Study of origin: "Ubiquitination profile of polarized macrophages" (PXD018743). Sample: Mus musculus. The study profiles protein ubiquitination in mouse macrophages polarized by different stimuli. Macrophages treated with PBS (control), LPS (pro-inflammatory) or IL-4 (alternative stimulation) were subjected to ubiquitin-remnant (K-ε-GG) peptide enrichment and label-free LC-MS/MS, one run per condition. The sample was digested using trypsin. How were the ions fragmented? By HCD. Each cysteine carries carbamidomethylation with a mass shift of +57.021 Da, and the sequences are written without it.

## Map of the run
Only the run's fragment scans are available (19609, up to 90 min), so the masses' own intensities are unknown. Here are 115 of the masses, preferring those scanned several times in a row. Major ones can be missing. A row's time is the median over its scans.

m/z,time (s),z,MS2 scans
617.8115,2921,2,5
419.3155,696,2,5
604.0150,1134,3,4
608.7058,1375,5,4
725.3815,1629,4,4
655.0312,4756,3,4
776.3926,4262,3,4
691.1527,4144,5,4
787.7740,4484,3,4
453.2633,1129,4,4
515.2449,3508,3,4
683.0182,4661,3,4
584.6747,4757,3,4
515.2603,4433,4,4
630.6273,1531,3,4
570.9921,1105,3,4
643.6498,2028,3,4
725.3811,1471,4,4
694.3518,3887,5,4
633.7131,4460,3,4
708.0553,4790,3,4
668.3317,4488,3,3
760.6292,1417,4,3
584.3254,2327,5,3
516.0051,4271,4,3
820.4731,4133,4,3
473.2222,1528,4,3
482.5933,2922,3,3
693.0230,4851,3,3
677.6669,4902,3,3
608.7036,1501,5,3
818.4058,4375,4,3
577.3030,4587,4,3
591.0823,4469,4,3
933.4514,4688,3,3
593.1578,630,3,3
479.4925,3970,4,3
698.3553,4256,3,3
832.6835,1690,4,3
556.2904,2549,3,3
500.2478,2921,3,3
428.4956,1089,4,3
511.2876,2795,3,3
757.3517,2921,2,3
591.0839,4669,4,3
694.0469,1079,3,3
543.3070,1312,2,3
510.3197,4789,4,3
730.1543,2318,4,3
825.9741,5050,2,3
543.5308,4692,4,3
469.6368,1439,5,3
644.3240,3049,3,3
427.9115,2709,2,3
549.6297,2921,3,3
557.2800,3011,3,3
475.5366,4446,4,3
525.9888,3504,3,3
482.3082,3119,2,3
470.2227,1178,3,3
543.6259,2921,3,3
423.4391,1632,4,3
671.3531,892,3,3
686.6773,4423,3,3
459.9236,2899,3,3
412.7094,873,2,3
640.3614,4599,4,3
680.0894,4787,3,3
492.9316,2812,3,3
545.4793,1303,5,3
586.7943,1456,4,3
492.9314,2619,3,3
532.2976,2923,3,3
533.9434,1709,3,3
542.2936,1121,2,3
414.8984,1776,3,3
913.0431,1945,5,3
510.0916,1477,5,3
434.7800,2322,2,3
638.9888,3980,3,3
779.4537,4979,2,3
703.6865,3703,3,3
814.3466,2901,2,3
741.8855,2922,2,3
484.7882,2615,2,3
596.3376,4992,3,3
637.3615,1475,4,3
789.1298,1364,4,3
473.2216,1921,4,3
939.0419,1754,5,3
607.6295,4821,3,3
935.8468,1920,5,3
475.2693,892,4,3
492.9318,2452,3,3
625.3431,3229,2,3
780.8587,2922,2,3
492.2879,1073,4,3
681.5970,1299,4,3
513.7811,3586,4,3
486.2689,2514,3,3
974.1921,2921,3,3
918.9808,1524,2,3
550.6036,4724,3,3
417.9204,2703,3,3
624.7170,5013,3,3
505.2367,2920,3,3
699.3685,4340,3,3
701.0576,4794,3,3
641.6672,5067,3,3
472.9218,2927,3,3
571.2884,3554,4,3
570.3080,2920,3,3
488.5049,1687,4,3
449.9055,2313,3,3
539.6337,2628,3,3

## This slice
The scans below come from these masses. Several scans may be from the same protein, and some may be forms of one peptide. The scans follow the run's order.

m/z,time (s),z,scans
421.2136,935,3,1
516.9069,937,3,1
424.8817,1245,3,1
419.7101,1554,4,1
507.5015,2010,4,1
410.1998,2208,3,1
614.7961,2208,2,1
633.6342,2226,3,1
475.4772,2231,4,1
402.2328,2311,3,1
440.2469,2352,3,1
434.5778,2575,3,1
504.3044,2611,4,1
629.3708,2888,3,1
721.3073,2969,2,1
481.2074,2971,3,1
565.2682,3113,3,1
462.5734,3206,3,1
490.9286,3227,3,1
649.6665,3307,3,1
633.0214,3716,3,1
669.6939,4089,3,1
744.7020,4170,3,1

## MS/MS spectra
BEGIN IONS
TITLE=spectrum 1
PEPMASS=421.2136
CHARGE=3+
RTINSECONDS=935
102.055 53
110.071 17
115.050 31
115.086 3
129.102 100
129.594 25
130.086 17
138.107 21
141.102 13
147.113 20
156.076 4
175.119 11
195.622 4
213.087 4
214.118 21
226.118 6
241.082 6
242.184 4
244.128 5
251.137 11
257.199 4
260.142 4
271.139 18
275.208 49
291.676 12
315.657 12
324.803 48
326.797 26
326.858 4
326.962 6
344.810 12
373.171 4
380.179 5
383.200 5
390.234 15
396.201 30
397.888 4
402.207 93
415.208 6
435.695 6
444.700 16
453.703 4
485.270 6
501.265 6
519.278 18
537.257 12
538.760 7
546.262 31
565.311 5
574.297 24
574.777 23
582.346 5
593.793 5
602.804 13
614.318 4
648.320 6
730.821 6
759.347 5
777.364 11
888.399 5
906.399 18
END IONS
Peak identities:
mz,ion
102.055,imm. E
129.102,y1-18
129.594,y2-17^2
130.086,y1-17
138.107,y2^2
147.113,y1
195.622,y3^2
251.137,y4-18^2
257.199,y2-18
260.142,y4^2
275.208,y2
315.657,y5-18^2
373.171,int EDK
380.179,y6-18^2
390.234,y3
415.208,precursor-18^3
444.700,y7-18^2
453.703,y7^2
485.270,b3
501.265,y4-18
519.278,y4
574.777,y8^2
614.318,b4
648.320,y5
759.347,y6-18
777.364,y6
888.399,y7-18
906.399,y7
Rank 1: LK(gg)EEEEDKK
How sure: confident, 99%

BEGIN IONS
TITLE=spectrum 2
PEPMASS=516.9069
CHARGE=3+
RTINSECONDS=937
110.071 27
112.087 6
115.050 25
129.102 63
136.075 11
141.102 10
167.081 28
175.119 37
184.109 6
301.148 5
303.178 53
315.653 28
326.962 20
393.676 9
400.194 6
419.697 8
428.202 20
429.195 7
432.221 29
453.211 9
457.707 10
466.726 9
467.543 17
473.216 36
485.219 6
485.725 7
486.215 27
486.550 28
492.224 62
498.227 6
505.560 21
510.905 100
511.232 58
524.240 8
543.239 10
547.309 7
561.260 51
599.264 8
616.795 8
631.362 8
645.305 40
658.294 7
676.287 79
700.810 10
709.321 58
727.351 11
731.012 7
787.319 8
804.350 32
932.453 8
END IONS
Peak identities:
mz,ion
112.087,imm. R-17
175.119,y1
303.178,y2
393.676,y6-18^2
432.221,y3
466.726,y7^2
485.219,b3-17
485.725,b7-18^2
486.215,b7-17^2
510.905,precursor-18^3
511.232,precursor-17^3
524.240,y8^2
561.260,y4
599.264,b4-18
645.305,y9^2
676.287,y5
727.351,b5-18
787.319,y6-17
804.350,y6
932.453,y7
Rank 1: QMK(gg)DKQDEEQR
How sure: confident, 98%

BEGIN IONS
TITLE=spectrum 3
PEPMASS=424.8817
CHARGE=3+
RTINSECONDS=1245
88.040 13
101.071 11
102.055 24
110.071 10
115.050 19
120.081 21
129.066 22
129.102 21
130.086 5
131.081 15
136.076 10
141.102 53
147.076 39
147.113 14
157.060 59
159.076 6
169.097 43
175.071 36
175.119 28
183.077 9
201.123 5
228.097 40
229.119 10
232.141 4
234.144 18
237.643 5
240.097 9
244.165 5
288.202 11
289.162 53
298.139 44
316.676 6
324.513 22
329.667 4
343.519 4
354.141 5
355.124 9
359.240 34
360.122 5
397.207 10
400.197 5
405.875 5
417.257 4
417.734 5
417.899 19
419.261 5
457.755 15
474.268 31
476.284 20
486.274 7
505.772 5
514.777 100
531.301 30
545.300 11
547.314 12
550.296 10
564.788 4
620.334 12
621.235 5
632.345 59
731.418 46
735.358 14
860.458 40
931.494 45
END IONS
Peak identities:
mz,ion
88.040,imm. D
101.071,a1
175.119,y1
240.097,b2-17
288.202,y2
354.141,b3-18
355.124,b3-17
359.240,y3
474.268,y4
545.300,y5
Rank 1: QQDK(gg)NADALR
How sure: fairly confident, 90%

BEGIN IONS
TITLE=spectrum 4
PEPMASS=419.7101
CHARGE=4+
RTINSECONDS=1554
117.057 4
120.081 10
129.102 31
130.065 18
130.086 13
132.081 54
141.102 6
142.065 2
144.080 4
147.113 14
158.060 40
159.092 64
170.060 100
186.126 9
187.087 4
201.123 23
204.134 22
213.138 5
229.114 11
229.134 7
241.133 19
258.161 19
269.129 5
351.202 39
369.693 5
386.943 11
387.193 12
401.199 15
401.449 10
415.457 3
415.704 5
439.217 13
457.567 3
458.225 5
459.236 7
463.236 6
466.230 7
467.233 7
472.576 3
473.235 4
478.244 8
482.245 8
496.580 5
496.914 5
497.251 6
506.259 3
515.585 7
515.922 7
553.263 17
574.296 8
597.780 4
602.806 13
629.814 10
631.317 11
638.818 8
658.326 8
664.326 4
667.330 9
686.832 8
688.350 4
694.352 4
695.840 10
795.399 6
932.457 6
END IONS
Peak identities:
mz,ion
120.081,imm. F
129.102,y1-18
130.086,y1-17
147.113,y1
159.092,imm. W
204.134,y2
258.161,a2
351.202,y3
415.457,precursor-17^4
415.704,precursor-17^4 M+1
466.230,y4
467.233,int SK(gg)H
497.251,y11^3
553.263,y5
631.317,y9^2
686.832,y10-18^2
695.840,y10^2
795.399,y6
932.457,y7
Rank 1: WVESK(gg)HK(gg)SDFGK
How sure: fairly confident, 85%
Alternatives: none of these (doubtful, 15%)

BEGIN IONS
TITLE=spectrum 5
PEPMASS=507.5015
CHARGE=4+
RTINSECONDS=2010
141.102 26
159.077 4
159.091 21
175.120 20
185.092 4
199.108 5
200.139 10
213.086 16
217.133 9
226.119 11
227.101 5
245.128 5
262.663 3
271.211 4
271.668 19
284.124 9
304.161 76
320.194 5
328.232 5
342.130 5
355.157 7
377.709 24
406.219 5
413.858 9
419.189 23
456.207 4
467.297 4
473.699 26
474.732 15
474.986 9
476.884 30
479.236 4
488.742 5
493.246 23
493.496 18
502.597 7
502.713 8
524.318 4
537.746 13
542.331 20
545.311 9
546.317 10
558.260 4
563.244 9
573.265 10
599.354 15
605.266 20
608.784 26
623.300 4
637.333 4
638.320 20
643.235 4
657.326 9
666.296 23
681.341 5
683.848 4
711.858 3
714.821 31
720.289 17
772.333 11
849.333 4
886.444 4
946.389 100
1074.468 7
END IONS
Peak identities:
mz,ion
159.091,imm. W
175.120,y1
185.092,int DP-28
199.108,int PE-28
200.139,int AK
213.086,int DP
227.101,int PE
284.124,int PDA
304.161,y2
328.232,a2
342.130,int PED
406.219,b6^2
419.189,y3
456.207,int KDPD
467.297,b3-17
473.699,y7^2
476.884,y12^3
537.746,y8^2
573.265,y9^2
599.354,b4
605.266,y4
608.784,y10^2
643.235,int PEDWD
666.296,y11^2
711.858,b12^2
714.821,y12^2
720.289,y5
772.333,y13^2
849.333,y6
946.389,y7
Rank 1: K(gg)IKDPDAAKPEDWDER
How sure: leaning, 75%
Alternatives: KIK(gg)DPDAAKPEDWDER (doubtful, 25%)

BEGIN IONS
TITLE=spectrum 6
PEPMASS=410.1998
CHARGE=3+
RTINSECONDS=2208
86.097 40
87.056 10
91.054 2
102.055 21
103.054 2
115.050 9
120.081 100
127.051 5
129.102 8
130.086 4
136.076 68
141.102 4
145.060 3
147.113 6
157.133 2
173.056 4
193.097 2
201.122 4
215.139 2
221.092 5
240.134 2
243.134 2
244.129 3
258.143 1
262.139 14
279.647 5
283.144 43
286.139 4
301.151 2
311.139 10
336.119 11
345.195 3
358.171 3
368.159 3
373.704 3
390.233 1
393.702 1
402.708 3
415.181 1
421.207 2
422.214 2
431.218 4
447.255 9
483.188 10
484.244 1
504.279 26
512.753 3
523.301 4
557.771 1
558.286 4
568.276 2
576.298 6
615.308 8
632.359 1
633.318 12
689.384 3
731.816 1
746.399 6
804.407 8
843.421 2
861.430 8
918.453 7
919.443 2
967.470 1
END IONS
Peak identities:
mz,ion
86.097,imm. L/I
102.055,imm. E
120.081,imm. F
129.102,y1-18
130.086,y1-17
136.076,imm. Y
145.060,int GD-28
147.113,y1
173.056,int GD
193.097,int YG-28
215.139,int LE-28
221.092,int YG
243.134,int LE
244.129,y2-18
262.139,y2
283.144,a2
286.139,int GDL
311.139,b2
336.119,int YGD
358.171,int K(gg)D
368.159,b3
373.704,y5^2
415.181,int GDLE
422.214,y6-18^2
431.218,y6^2
483.188,b4
504.279,y3
615.308,y4-18
633.318,y4
746.399,y5
843.421,y6-18
861.430,y6
918.453,y7
Rank 1: FYGDLEK(gg)DK
How sure: confident, 99%

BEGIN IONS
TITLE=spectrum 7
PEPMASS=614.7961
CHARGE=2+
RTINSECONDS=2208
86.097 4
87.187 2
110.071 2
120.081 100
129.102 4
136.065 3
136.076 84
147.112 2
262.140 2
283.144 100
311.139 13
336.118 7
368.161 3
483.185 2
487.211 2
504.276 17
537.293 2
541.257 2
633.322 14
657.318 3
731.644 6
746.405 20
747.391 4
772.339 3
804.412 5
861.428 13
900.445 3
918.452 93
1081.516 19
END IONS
The same neutral mass as scan 6, at another charge and at about the same time. Recurring here: that scan's b4, y1, y2, y3, y4, y5, y6 and y7.
Peak identities:
mz,ion
86.097,imm. L/I
120.081,imm. F
129.102,y1-18
136.076,imm. Y
147.112,y1
262.140,y2
283.144,a2
311.139,b2
336.118,int YGD
368.161,b3
483.185,b4
487.211,int EK(gg)D
504.276,y3
541.257,y8^2
633.322,y4
746.405,y5
861.428,y6
900.445,y7-18
918.452,y7
1081.516,y8
Rank 1: FYGDLEK(gg)DK
How sure: confident, 99%

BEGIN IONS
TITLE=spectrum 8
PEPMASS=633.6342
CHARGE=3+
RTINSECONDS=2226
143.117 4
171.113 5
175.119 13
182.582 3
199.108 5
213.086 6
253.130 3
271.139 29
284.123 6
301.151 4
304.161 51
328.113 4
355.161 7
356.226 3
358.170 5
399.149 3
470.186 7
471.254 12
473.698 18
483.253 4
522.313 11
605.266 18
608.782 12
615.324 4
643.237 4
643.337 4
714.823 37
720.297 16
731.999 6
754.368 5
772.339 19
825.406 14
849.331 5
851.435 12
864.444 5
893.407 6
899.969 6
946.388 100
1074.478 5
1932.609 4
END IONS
Peak identities:
mz,ion
175.119,y1
213.086,int DP
284.123,int PDA
304.161,y2
328.113,int DPD
355.161,int PDAA
356.226,b2
358.170,int K(gg)D
399.149,int DPDA
471.254,b3
473.698,y7^2
483.253,int PDAAK
605.266,y4
608.782,y10^2
643.237,int PEDWD
714.823,y12^2
720.297,y5
754.368,b6
772.339,y13^2
825.406,b7
849.331,y6
893.407,y14^2
946.388,y7
1074.478,y8
Rank 1: IK(gg)DPDAAKPEDWDER
How sure: confident, 99%

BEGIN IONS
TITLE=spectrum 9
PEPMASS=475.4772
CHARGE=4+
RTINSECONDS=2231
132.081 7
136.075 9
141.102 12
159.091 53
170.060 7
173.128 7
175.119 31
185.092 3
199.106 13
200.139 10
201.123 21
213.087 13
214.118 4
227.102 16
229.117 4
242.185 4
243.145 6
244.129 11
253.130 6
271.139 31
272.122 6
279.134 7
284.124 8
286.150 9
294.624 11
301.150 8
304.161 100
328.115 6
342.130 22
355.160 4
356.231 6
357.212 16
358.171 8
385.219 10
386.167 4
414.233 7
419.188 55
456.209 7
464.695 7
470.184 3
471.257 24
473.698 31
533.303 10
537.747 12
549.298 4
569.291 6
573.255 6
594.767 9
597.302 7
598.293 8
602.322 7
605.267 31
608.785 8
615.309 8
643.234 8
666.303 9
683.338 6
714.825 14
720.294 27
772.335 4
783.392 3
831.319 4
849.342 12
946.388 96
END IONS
The same neutral mass as scan 8, in a different charge state and at about the same time. The peaks in common include scan 8's y4, y5, y6, y7, y7^2, y10^2, y12^2 and y13^2.
Peak identities:
mz,ion
159.091,imm. W
175.119,y1
185.092,int DP-28
199.106,int PE-28
200.139,int AK
213.087,int DP
227.102,int PE
284.124,int PDA
286.150,y2-18
294.624,y4-17^2
304.161,y2
328.115,int DPD
342.130,int PED
355.160,int PDAA
356.231,b2
358.171,int K(gg)D
419.188,y3
464.695,y7-18^2
471.257,b3
473.698,y7^2
537.747,y8^2
605.267,y4
608.785,y10^2
643.234,int PEDWD
666.303,y11^2
683.338,b5
714.825,y12^2
720.294,y5
772.335,y13^2
831.319,y6-18
849.342,y6
946.388,y7
Rank 1: IK(gg)DPDAAKPEDWDER
How sure: confident, 99%

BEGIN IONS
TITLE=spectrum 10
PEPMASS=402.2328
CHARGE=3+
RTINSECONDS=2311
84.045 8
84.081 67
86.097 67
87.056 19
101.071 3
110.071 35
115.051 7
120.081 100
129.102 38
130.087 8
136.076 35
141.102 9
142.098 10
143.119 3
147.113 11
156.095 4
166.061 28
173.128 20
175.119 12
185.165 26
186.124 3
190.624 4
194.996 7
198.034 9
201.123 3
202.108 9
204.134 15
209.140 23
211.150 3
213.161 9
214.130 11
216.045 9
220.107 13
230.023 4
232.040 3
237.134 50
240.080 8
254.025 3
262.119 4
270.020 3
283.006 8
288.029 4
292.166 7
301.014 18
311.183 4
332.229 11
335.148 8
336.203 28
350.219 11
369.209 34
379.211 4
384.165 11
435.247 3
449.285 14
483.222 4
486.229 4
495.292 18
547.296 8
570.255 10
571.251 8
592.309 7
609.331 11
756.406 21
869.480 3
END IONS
Peak identities:
mz,ion
84.081,imm. K-17
86.097,imm. L/I
87.056,imm. N
110.071,imm. H
120.081,imm. F
129.102,y1-18
130.087,y1-17
136.076,imm. Y
147.113,y1
185.165,int VI-28
186.124,y2-18
204.134,y2
209.140,a2
213.161,int VI
237.134,b2
262.119,int FN
292.166,int YK
332.229,y3
336.203,b3
350.219,int HVI
369.209,y9^3
435.247,y7^2
449.285,b4
495.292,y4
592.309,y5-17
609.331,y5
756.406,y6
869.480,y7
Rank 1: VHVIFNYKGK
How sure: confident, 99%

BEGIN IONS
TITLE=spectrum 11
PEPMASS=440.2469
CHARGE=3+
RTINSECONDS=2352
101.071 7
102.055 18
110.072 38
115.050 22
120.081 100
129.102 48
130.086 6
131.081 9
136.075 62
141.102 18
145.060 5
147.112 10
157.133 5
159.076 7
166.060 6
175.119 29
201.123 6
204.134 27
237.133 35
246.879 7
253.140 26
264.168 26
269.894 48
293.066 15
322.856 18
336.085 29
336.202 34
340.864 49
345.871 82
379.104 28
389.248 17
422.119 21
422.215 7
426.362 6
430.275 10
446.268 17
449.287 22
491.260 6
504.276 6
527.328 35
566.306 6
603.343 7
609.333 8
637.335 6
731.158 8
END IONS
Compared with scan 10, the neutral mass is about 114.04 Da heavier. Recurring here: scan 10's b2, b3, b4, y1 and y2. Shifted by that mass: that scan's y3 to 446.268, y4 to 609.333.
Peak identities:
mz,ion
110.072,imm. H
120.081,imm. F
129.102,y1-18
130.086,y1-17
136.075,imm. Y
147.112,y1
204.134,y2
237.133,b2
336.202,b3
446.268,y3
449.287,b4
609.333,y4
Rank 1: VHVIFNYK(gg)GK
How sure: confident, 99%

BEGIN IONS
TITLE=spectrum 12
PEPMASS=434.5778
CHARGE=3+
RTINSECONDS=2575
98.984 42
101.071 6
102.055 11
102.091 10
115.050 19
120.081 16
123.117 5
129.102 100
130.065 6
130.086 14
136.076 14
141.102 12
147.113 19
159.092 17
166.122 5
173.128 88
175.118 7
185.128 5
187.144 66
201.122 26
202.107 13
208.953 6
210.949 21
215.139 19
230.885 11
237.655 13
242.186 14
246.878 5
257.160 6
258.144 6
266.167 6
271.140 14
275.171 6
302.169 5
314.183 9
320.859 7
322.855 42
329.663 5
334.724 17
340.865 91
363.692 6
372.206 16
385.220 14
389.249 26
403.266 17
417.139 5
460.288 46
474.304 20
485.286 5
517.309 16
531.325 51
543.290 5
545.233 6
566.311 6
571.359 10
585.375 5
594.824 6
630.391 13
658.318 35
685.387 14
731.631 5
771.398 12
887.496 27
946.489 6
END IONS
Peak identities:
mz,ion
129.102,y1-18
130.086,y1-17
147.113,y1
159.092,imm. W
242.186,b2
266.167,y4^2
329.663,b5^2
385.220,int AAK(gg)
389.249,y2
417.139,int WDD
460.288,y3
531.325,y4
543.290,b4
545.233,int KWDD
594.824,y9^2
658.318,b5
771.398,b6
Rank 1: IKWDDLAAK(gg)K
How sure: confident, 99%

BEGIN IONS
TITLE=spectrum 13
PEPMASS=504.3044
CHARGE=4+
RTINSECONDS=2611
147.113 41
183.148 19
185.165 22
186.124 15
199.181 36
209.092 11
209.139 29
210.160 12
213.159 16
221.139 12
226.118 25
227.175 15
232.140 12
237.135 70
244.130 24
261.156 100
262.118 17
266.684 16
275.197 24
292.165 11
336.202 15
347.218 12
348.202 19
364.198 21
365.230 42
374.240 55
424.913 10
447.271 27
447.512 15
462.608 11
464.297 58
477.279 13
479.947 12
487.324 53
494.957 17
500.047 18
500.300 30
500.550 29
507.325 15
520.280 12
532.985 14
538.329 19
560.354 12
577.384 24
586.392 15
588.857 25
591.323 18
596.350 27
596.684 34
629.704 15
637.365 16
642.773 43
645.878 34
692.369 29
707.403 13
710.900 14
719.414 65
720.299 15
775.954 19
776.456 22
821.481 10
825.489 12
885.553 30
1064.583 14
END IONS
Peak identities:
mz,ion
147.113,y1
185.165,int VI-28
186.124,int KG
199.181,int LI-28
209.139,int VH-28
210.160,b2-18
213.159,int VI
227.175,int LI
237.135,int VH
244.130,y2-17
261.156,y2
262.118,int FN
292.165,int YK
336.202,int VHV
347.218,b3-18
348.202,b3-17
365.230,b3
374.240,y3
447.271,b4-17
447.512,y15^4
464.297,b4
477.279,int YKGK
479.947,y12^3
487.324,y4
500.047,precursor-17^4
500.300,precursor-17^4 M+1
500.550,precursor-17^4 M+2
507.325,y9^2
560.354,b5-17
577.384,b5
586.392,y5
588.857,y10^2
596.350,y15^3
596.684,y15^3 M+1
637.365,y11-17^2
645.878,y11^2
710.900,y12-17^2
719.414,y12^2
775.954,y13^2
776.456,y13^2 M+1
825.489,y14^2
885.553,y8
Rank 1: KVHVIFNYKGKNVLINK
How sure: confident, 99%

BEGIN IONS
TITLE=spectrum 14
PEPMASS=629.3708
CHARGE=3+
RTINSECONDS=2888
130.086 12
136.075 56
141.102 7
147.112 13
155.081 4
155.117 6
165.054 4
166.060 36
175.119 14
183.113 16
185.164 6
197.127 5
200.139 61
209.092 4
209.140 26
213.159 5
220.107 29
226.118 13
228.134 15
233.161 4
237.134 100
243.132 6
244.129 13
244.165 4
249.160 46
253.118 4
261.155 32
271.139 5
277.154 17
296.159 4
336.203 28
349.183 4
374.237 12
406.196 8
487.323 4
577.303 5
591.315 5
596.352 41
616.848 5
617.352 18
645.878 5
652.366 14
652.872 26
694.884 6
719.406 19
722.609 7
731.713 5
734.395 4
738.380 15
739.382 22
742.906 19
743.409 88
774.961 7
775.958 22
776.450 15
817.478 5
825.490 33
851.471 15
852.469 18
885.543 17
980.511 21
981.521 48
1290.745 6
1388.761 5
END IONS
Relative to scan 13, this peptide measures about 128.10 Da lighter. Shared peaks include scan 13's y2, y3, y4, y8, y11^2, y12^2, y13^2 and y14^2. Moved by the same mass: scan 13's b3 to 237.134 (b2 here), b4 to 336.203 (b3 here).
Peak identities:
mz,ion
130.086,y1-17
136.075,imm. Y
147.112,y1
209.140,a2
237.134,b2
244.129,y2-17
244.165,y4^2
261.155,y2
336.203,b3
349.183,int YKG
374.237,y3
487.323,y4
596.352,b5
645.878,y11^2
719.406,y12^2
775.958,y13^2
825.490,y14^2
885.543,y8
1290.745,y11
Rank 1: VHVIFNYKGKNVLINK
How sure: confident, 99%

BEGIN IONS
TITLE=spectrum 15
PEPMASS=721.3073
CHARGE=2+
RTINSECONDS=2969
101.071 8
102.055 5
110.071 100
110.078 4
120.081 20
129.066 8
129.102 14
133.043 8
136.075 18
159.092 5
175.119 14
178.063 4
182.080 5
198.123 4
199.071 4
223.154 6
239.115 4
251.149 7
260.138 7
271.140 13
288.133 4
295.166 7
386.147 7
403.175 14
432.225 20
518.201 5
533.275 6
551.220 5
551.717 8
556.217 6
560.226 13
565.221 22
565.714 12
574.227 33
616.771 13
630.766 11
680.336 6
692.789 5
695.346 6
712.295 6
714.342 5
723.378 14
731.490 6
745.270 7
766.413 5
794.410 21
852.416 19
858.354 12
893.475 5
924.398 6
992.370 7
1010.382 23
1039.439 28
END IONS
Peak identities:
mz,ion
102.055,imm. E
110.071,imm. H
120.081,imm. F
133.043,a1
136.075,imm. Y
182.080,y1
223.154,int HL-28
239.115,int TH
251.149,int HL
295.166,y2
386.147,b2-17
403.175,b2
432.225,y3
518.201,b3
533.275,y4
565.221,b8-18^2
565.714,b8-17^2
574.227,b8^2
630.766,b9^2
680.336,y5
712.295,precursor-18^2
924.398,y7
992.370,b7-18
1010.382,b7
1039.439,y8
Rank 1: CK(gg)DDEFTHLY
How sure: confident, 99%

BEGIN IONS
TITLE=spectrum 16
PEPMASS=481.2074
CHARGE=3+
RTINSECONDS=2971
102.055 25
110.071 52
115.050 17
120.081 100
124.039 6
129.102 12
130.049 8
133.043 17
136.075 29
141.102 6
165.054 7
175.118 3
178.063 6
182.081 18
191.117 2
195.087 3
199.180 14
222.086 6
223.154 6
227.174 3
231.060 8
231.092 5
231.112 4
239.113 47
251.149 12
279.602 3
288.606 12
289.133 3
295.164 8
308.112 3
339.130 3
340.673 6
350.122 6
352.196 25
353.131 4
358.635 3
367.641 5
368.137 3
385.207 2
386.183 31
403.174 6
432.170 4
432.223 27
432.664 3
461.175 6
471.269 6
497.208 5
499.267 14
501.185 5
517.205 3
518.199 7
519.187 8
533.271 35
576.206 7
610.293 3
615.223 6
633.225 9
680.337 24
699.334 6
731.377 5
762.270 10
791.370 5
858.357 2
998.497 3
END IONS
Same neutral mass as scan 15, at another charge and at about the same time. Recurring here: scan 15's b2, b3, y1, y2, y3, y4 and y5.
Peak identities:
mz,ion
102.055,imm. E
110.071,imm. H
120.081,imm. F
133.043,a1
136.075,imm. Y
182.081,y1
223.154,int HL-28
231.060,int DD
239.113,int TH
251.149,int HL
295.164,y2
308.112,b4-18^2
340.673,y5^2
352.196,int THL
386.183,int FTH
403.174,b2
432.223,y3
499.267,int FTHL
518.199,b3
533.271,y4
615.223,b4-18
633.225,b4
680.337,y5
762.270,b5
791.370,y6-18
Rank 1: CK(gg)DDEFTHLY
How sure: confident, 99%

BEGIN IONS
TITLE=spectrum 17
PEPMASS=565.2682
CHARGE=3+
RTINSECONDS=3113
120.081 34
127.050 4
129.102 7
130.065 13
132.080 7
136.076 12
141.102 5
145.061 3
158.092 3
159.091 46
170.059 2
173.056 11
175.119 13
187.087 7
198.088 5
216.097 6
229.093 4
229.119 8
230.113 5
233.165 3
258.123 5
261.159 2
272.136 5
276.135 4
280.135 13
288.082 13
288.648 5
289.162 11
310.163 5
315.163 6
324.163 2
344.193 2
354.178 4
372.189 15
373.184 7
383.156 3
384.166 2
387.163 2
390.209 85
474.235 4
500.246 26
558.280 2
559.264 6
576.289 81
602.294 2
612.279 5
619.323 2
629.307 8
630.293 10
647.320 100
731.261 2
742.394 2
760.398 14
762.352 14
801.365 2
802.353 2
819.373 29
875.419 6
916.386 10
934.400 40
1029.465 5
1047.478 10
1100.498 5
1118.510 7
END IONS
Peak identities:
mz,ion
120.081,imm. F
145.061,int DG-28
158.092,y1-17
159.091,imm. W
173.056,int DG
175.119,y1
198.088,int TN-18
216.097,int TN
229.119,int LD
233.165,int FL-28
258.123,int AW
261.159,int FL
272.136,y2-17
276.135,int QF
280.135,y4-17^2
288.082,int DGD
288.648,y4^2
289.162,y2
315.163,y5-18^2
324.163,b4^2
344.193,a2
354.178,b2-18
372.189,b2
373.184,y3-17
390.209,y3
500.246,b3
558.280,y4-18
559.264,precursor-18^3
576.289,y4
619.323,a4
629.307,b4-18
630.293,b4-17
647.320,b4
742.394,b5-18
760.398,b5
762.352,y6
801.365,y7-18
802.353,y7-17
819.373,y7
875.419,b6
916.386,y8-18
934.400,y8
1029.465,b8-18
1047.478,b8
1100.498,b9-18
1118.510,b9
Rank 1: K(gg)EQFLDGDAWTNR
How sure: confident, 99%

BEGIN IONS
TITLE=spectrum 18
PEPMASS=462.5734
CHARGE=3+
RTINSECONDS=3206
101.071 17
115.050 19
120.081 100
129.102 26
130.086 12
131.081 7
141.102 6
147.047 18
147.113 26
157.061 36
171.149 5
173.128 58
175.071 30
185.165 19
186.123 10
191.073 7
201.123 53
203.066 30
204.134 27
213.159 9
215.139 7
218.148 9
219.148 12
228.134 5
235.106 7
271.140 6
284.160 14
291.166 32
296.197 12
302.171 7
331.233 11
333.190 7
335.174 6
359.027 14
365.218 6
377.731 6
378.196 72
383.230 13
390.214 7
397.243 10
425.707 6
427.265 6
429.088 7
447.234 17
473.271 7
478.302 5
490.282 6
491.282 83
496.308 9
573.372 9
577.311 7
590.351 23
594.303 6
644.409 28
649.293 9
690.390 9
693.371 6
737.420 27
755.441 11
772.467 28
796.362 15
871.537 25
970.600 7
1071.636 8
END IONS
Peak identities:
mz,ion
120.081,imm. F
129.102,y1-18
130.086,y1-17
147.113,y1
173.128,int LS-28
175.071,a2
185.165,int VL-28
186.123,y2-18
201.123,int LS
203.066,b2
204.134,y2
213.159,int VL
291.166,y3
378.196,y4
390.214,int K(gg)F
447.234,int FGK(gg)
473.271,y5-18
490.282,y8^2
491.282,y5
590.351,y6
594.303,int FGK(gg)F
649.293,b5
737.420,y7
796.362,b6
Rank 1: SDFGK(gg)FVLSSGK
How sure: confident, 99%

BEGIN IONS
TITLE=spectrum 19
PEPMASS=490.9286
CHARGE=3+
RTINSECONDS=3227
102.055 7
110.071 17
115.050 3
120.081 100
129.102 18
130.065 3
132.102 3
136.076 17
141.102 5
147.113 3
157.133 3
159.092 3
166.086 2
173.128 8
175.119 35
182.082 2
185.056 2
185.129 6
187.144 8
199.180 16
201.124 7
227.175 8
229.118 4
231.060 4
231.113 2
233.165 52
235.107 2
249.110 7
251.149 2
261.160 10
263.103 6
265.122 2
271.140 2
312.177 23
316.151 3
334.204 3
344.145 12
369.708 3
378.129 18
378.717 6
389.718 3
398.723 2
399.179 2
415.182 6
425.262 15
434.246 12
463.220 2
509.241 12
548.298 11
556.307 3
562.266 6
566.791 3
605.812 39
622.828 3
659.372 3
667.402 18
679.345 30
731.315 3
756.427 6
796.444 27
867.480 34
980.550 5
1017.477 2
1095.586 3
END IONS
Peak identities:
mz,ion
102.055,imm. E
110.071,imm. H
120.081,imm. F
157.133,int LA-28
175.119,y1
185.129,int LA
201.124,int DL-28
229.118,int DL
231.060,int DD
233.165,a2
235.107,int FD-28
251.149,int IH
261.160,b2
263.103,int FD
312.177,y2
334.204,y4^2
344.145,int DDL
378.129,int FDD
389.718,y5-18^2
398.723,y5^2
415.182,int DDLA
425.262,y3
434.246,y6^2
548.298,y8^2
556.307,int LAEK(gg)
605.812,y9^2
667.402,y4
679.345,y10^2
796.444,y5
867.480,y6
1095.586,y8
Rank 1: LFDDLAEK(gg)IHR
How sure: confident, 99%

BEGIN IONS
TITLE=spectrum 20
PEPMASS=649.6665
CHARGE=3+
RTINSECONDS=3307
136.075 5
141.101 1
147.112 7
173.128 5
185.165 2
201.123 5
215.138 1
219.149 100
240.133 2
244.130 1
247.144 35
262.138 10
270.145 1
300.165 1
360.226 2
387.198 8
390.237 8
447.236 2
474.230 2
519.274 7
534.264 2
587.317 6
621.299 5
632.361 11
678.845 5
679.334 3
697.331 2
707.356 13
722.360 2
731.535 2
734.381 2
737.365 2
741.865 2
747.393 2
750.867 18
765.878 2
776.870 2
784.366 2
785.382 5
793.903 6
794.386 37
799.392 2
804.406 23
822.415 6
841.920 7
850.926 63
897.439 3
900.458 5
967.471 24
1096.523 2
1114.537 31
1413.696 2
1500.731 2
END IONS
Compared with scan 7, the neutral mass is about 718.40 Da heavier. Recurring here: that scan's y1 and y2. Shifted by that mass, divided by the ion's charge: that scan's y8^2 to 900.458 (y15^2 here).
Peak identities:
mz,ion
136.075,imm. Y
147.112,y1
173.128,int LS-28
201.123,int LS
219.149,a2
244.130,y2-18
247.144,b2
262.138,y2
300.165,int GK(gg)
360.226,b3
387.198,int SGK(gg)
390.237,y3
447.236,int GK(gg)F
474.230,int SSGK(gg)
519.274,y4
534.264,int SGK(gg)F
632.361,y5
678.845,y10^2
707.356,y11^2
741.865,y12-18^2
747.393,y6
750.867,y12^2
785.382,y13-18^2
794.386,y13^2
804.406,y7
841.920,y14-18^2
850.926,y14^2
900.458,y15^2
967.471,y8
1096.523,y9-18
1114.537,y9
1413.696,y11
1500.731,y12
Rank 1: FVLSSGK(gg)FYGDLEKDK
How sure: confident, 99%

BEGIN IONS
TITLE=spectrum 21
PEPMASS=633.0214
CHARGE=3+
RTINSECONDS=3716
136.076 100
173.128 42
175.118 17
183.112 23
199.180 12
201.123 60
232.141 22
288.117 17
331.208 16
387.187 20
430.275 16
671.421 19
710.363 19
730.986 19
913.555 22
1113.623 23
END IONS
Peak identities:
mz,ion
173.128,a2
175.118,y1
183.112,b2-18
201.123,b2
232.141,y2
288.117,int TAD
331.208,y3
387.187,b4
430.275,y4
671.421,y6
913.555,y7
1113.623,y9
Rank 1: VTADVINAAEK(gg)LQVVGR
How sure: confident, 99%

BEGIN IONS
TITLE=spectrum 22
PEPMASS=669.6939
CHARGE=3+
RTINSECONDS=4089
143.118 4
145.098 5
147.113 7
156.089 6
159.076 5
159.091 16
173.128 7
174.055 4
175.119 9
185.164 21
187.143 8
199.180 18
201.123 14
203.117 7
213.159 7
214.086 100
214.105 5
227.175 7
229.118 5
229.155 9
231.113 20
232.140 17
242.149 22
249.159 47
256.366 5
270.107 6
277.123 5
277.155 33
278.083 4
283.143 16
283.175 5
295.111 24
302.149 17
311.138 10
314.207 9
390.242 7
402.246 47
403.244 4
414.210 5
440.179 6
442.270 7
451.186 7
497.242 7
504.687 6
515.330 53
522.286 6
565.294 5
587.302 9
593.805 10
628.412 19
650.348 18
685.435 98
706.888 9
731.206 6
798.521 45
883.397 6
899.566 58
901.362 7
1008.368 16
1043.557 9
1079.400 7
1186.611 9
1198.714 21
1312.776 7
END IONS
Peak identities:
mz,ion
175.119,y1
231.113,b2-64
232.140,y2
295.111,b2
402.246,y4
414.210,int NGK(gg)
515.330,y5
628.412,y6
685.435,y7
798.521,y8
899.566,y9
1198.714,y11
1312.776,y12
Rank 1: FM(ox)GTELNGK(gg)TLGILGLGR
How sure: confident, 99%

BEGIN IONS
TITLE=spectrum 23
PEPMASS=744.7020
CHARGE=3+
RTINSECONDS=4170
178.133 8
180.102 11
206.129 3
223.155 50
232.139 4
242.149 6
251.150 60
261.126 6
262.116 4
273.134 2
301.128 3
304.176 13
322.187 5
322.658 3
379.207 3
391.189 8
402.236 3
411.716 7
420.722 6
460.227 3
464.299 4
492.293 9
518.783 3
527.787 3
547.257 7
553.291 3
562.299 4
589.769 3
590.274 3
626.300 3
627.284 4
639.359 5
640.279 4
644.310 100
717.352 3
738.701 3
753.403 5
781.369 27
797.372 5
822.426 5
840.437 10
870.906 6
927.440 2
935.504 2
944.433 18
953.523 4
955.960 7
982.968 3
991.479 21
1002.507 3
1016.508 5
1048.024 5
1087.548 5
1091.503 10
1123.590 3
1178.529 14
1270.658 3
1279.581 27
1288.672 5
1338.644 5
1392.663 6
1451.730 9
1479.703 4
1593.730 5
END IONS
Peak identities:
mz,ion
223.155,a2
232.139,y2
242.149,int LAG
251.150,b2
262.116,int FN
273.134,int YH-28
301.128,int YH
304.176,b3-18
322.187,b3
322.658,y6^2
379.207,b4
391.189,y7^2
411.716,b8-18^2
420.722,b8^2
460.227,y4
464.299,a5
492.293,b5
518.783,b10-18^2
527.787,b10^2
547.257,y5
562.299,b11-18^2
589.769,y10^2
590.274,y10^2 M+1
626.300,y6-18
627.284,y6-17
639.359,b6
644.310,y6
738.701,precursor-18^3
753.403,b7
781.369,y7
797.372,y14^2
822.426,b8-18
840.437,b8
870.906,y15^2
935.504,b9-18
944.433,y8
953.523,b9
955.960,y17^2
982.968,y18-17^2
991.479,y18^2
1048.024,y19^2
1091.503,y9
1123.590,b11-18
1178.529,y10
1270.658,b12-18
1279.581,y11
1288.672,b12
1392.663,y12
1451.730,b13
1479.703,y13
1593.730,y14
Rank 1: HLAGLFNSITSFYHPSNNGR
How sure: confident, 99%

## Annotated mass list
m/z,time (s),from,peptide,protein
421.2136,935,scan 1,LK(gg)EEEEDKK,Calr
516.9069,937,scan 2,QMK(gg)DKQDEEQR,Calr
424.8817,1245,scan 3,QQDK(gg)NADALR,Psme4
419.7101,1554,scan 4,WVESK(gg)HK(gg)SDFGK,Calr
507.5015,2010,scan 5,K(gg)IKDPDAAKPEDWDER (site uncertain),Calr
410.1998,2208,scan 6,FYGDLEK(gg)DK,Calr
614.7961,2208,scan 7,FYGDLEK(gg)DK,Calr
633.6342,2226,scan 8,IK(gg)DPDAAKPEDWDER,Calr
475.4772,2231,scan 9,IK(gg)DPDAAKPEDWDER,Calr
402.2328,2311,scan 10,VHVIFNYKGK,Calr
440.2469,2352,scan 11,VHVIFNYK(gg)GK,Calr
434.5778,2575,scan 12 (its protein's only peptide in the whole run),IKWDDLAAK(gg)K,Rps6ka5 (rests on one peptide)
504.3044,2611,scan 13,KVHVIFNYKGKNVLINK,Calr
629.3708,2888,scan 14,VHVIFNYKGKNVLINK,Calr
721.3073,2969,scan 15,CK(gg)DDEFTHLY,Calr
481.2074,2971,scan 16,CK(gg)DDEFTHLY,Calr
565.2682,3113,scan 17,K(gg)EQFLDGDAWTNR,Calr
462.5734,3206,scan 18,SDFGK(gg)FVLSSGK,Calr
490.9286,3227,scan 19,LFDDLAEK(gg)IHR,Psme4
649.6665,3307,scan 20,FVLSSGK(gg)FYGDLEKDK,Calr
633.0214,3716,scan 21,VTADVINAAEK(gg)LQVVGR,Phgdh
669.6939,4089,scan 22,FM(ox)GTELNGK(gg)TLGILGLGR,Phgdh
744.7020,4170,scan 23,HLAGLFNSITSFYHPSNNGR,Psme4

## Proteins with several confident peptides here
- Scans 1, 2, 4, 5, 6, 7, 8, 9, 10, 11, 13, 14, 15, 16, 17, 18 and 20: 13 peptides of Calreticulin (Calr, P14211). These scans cover residues 24-64, 143-159, 163-172, 207-222 and 356-375 of its 416 residues.
- Scans 3, 19 and 23: 3 peptides of Proteasome activator complex subunit 4 (Psme4, Q5SSW2). These scans cover residues 329-348, 1075-1085 and 1132-1141 of its 1843 residues.
- Scans 21 and 22: 2 peptides of D-3-phosphoglycerate dehydrogenase (Phgdh, Q61753). These scans cover residues 59-75 and 138-155 of its 533 residues.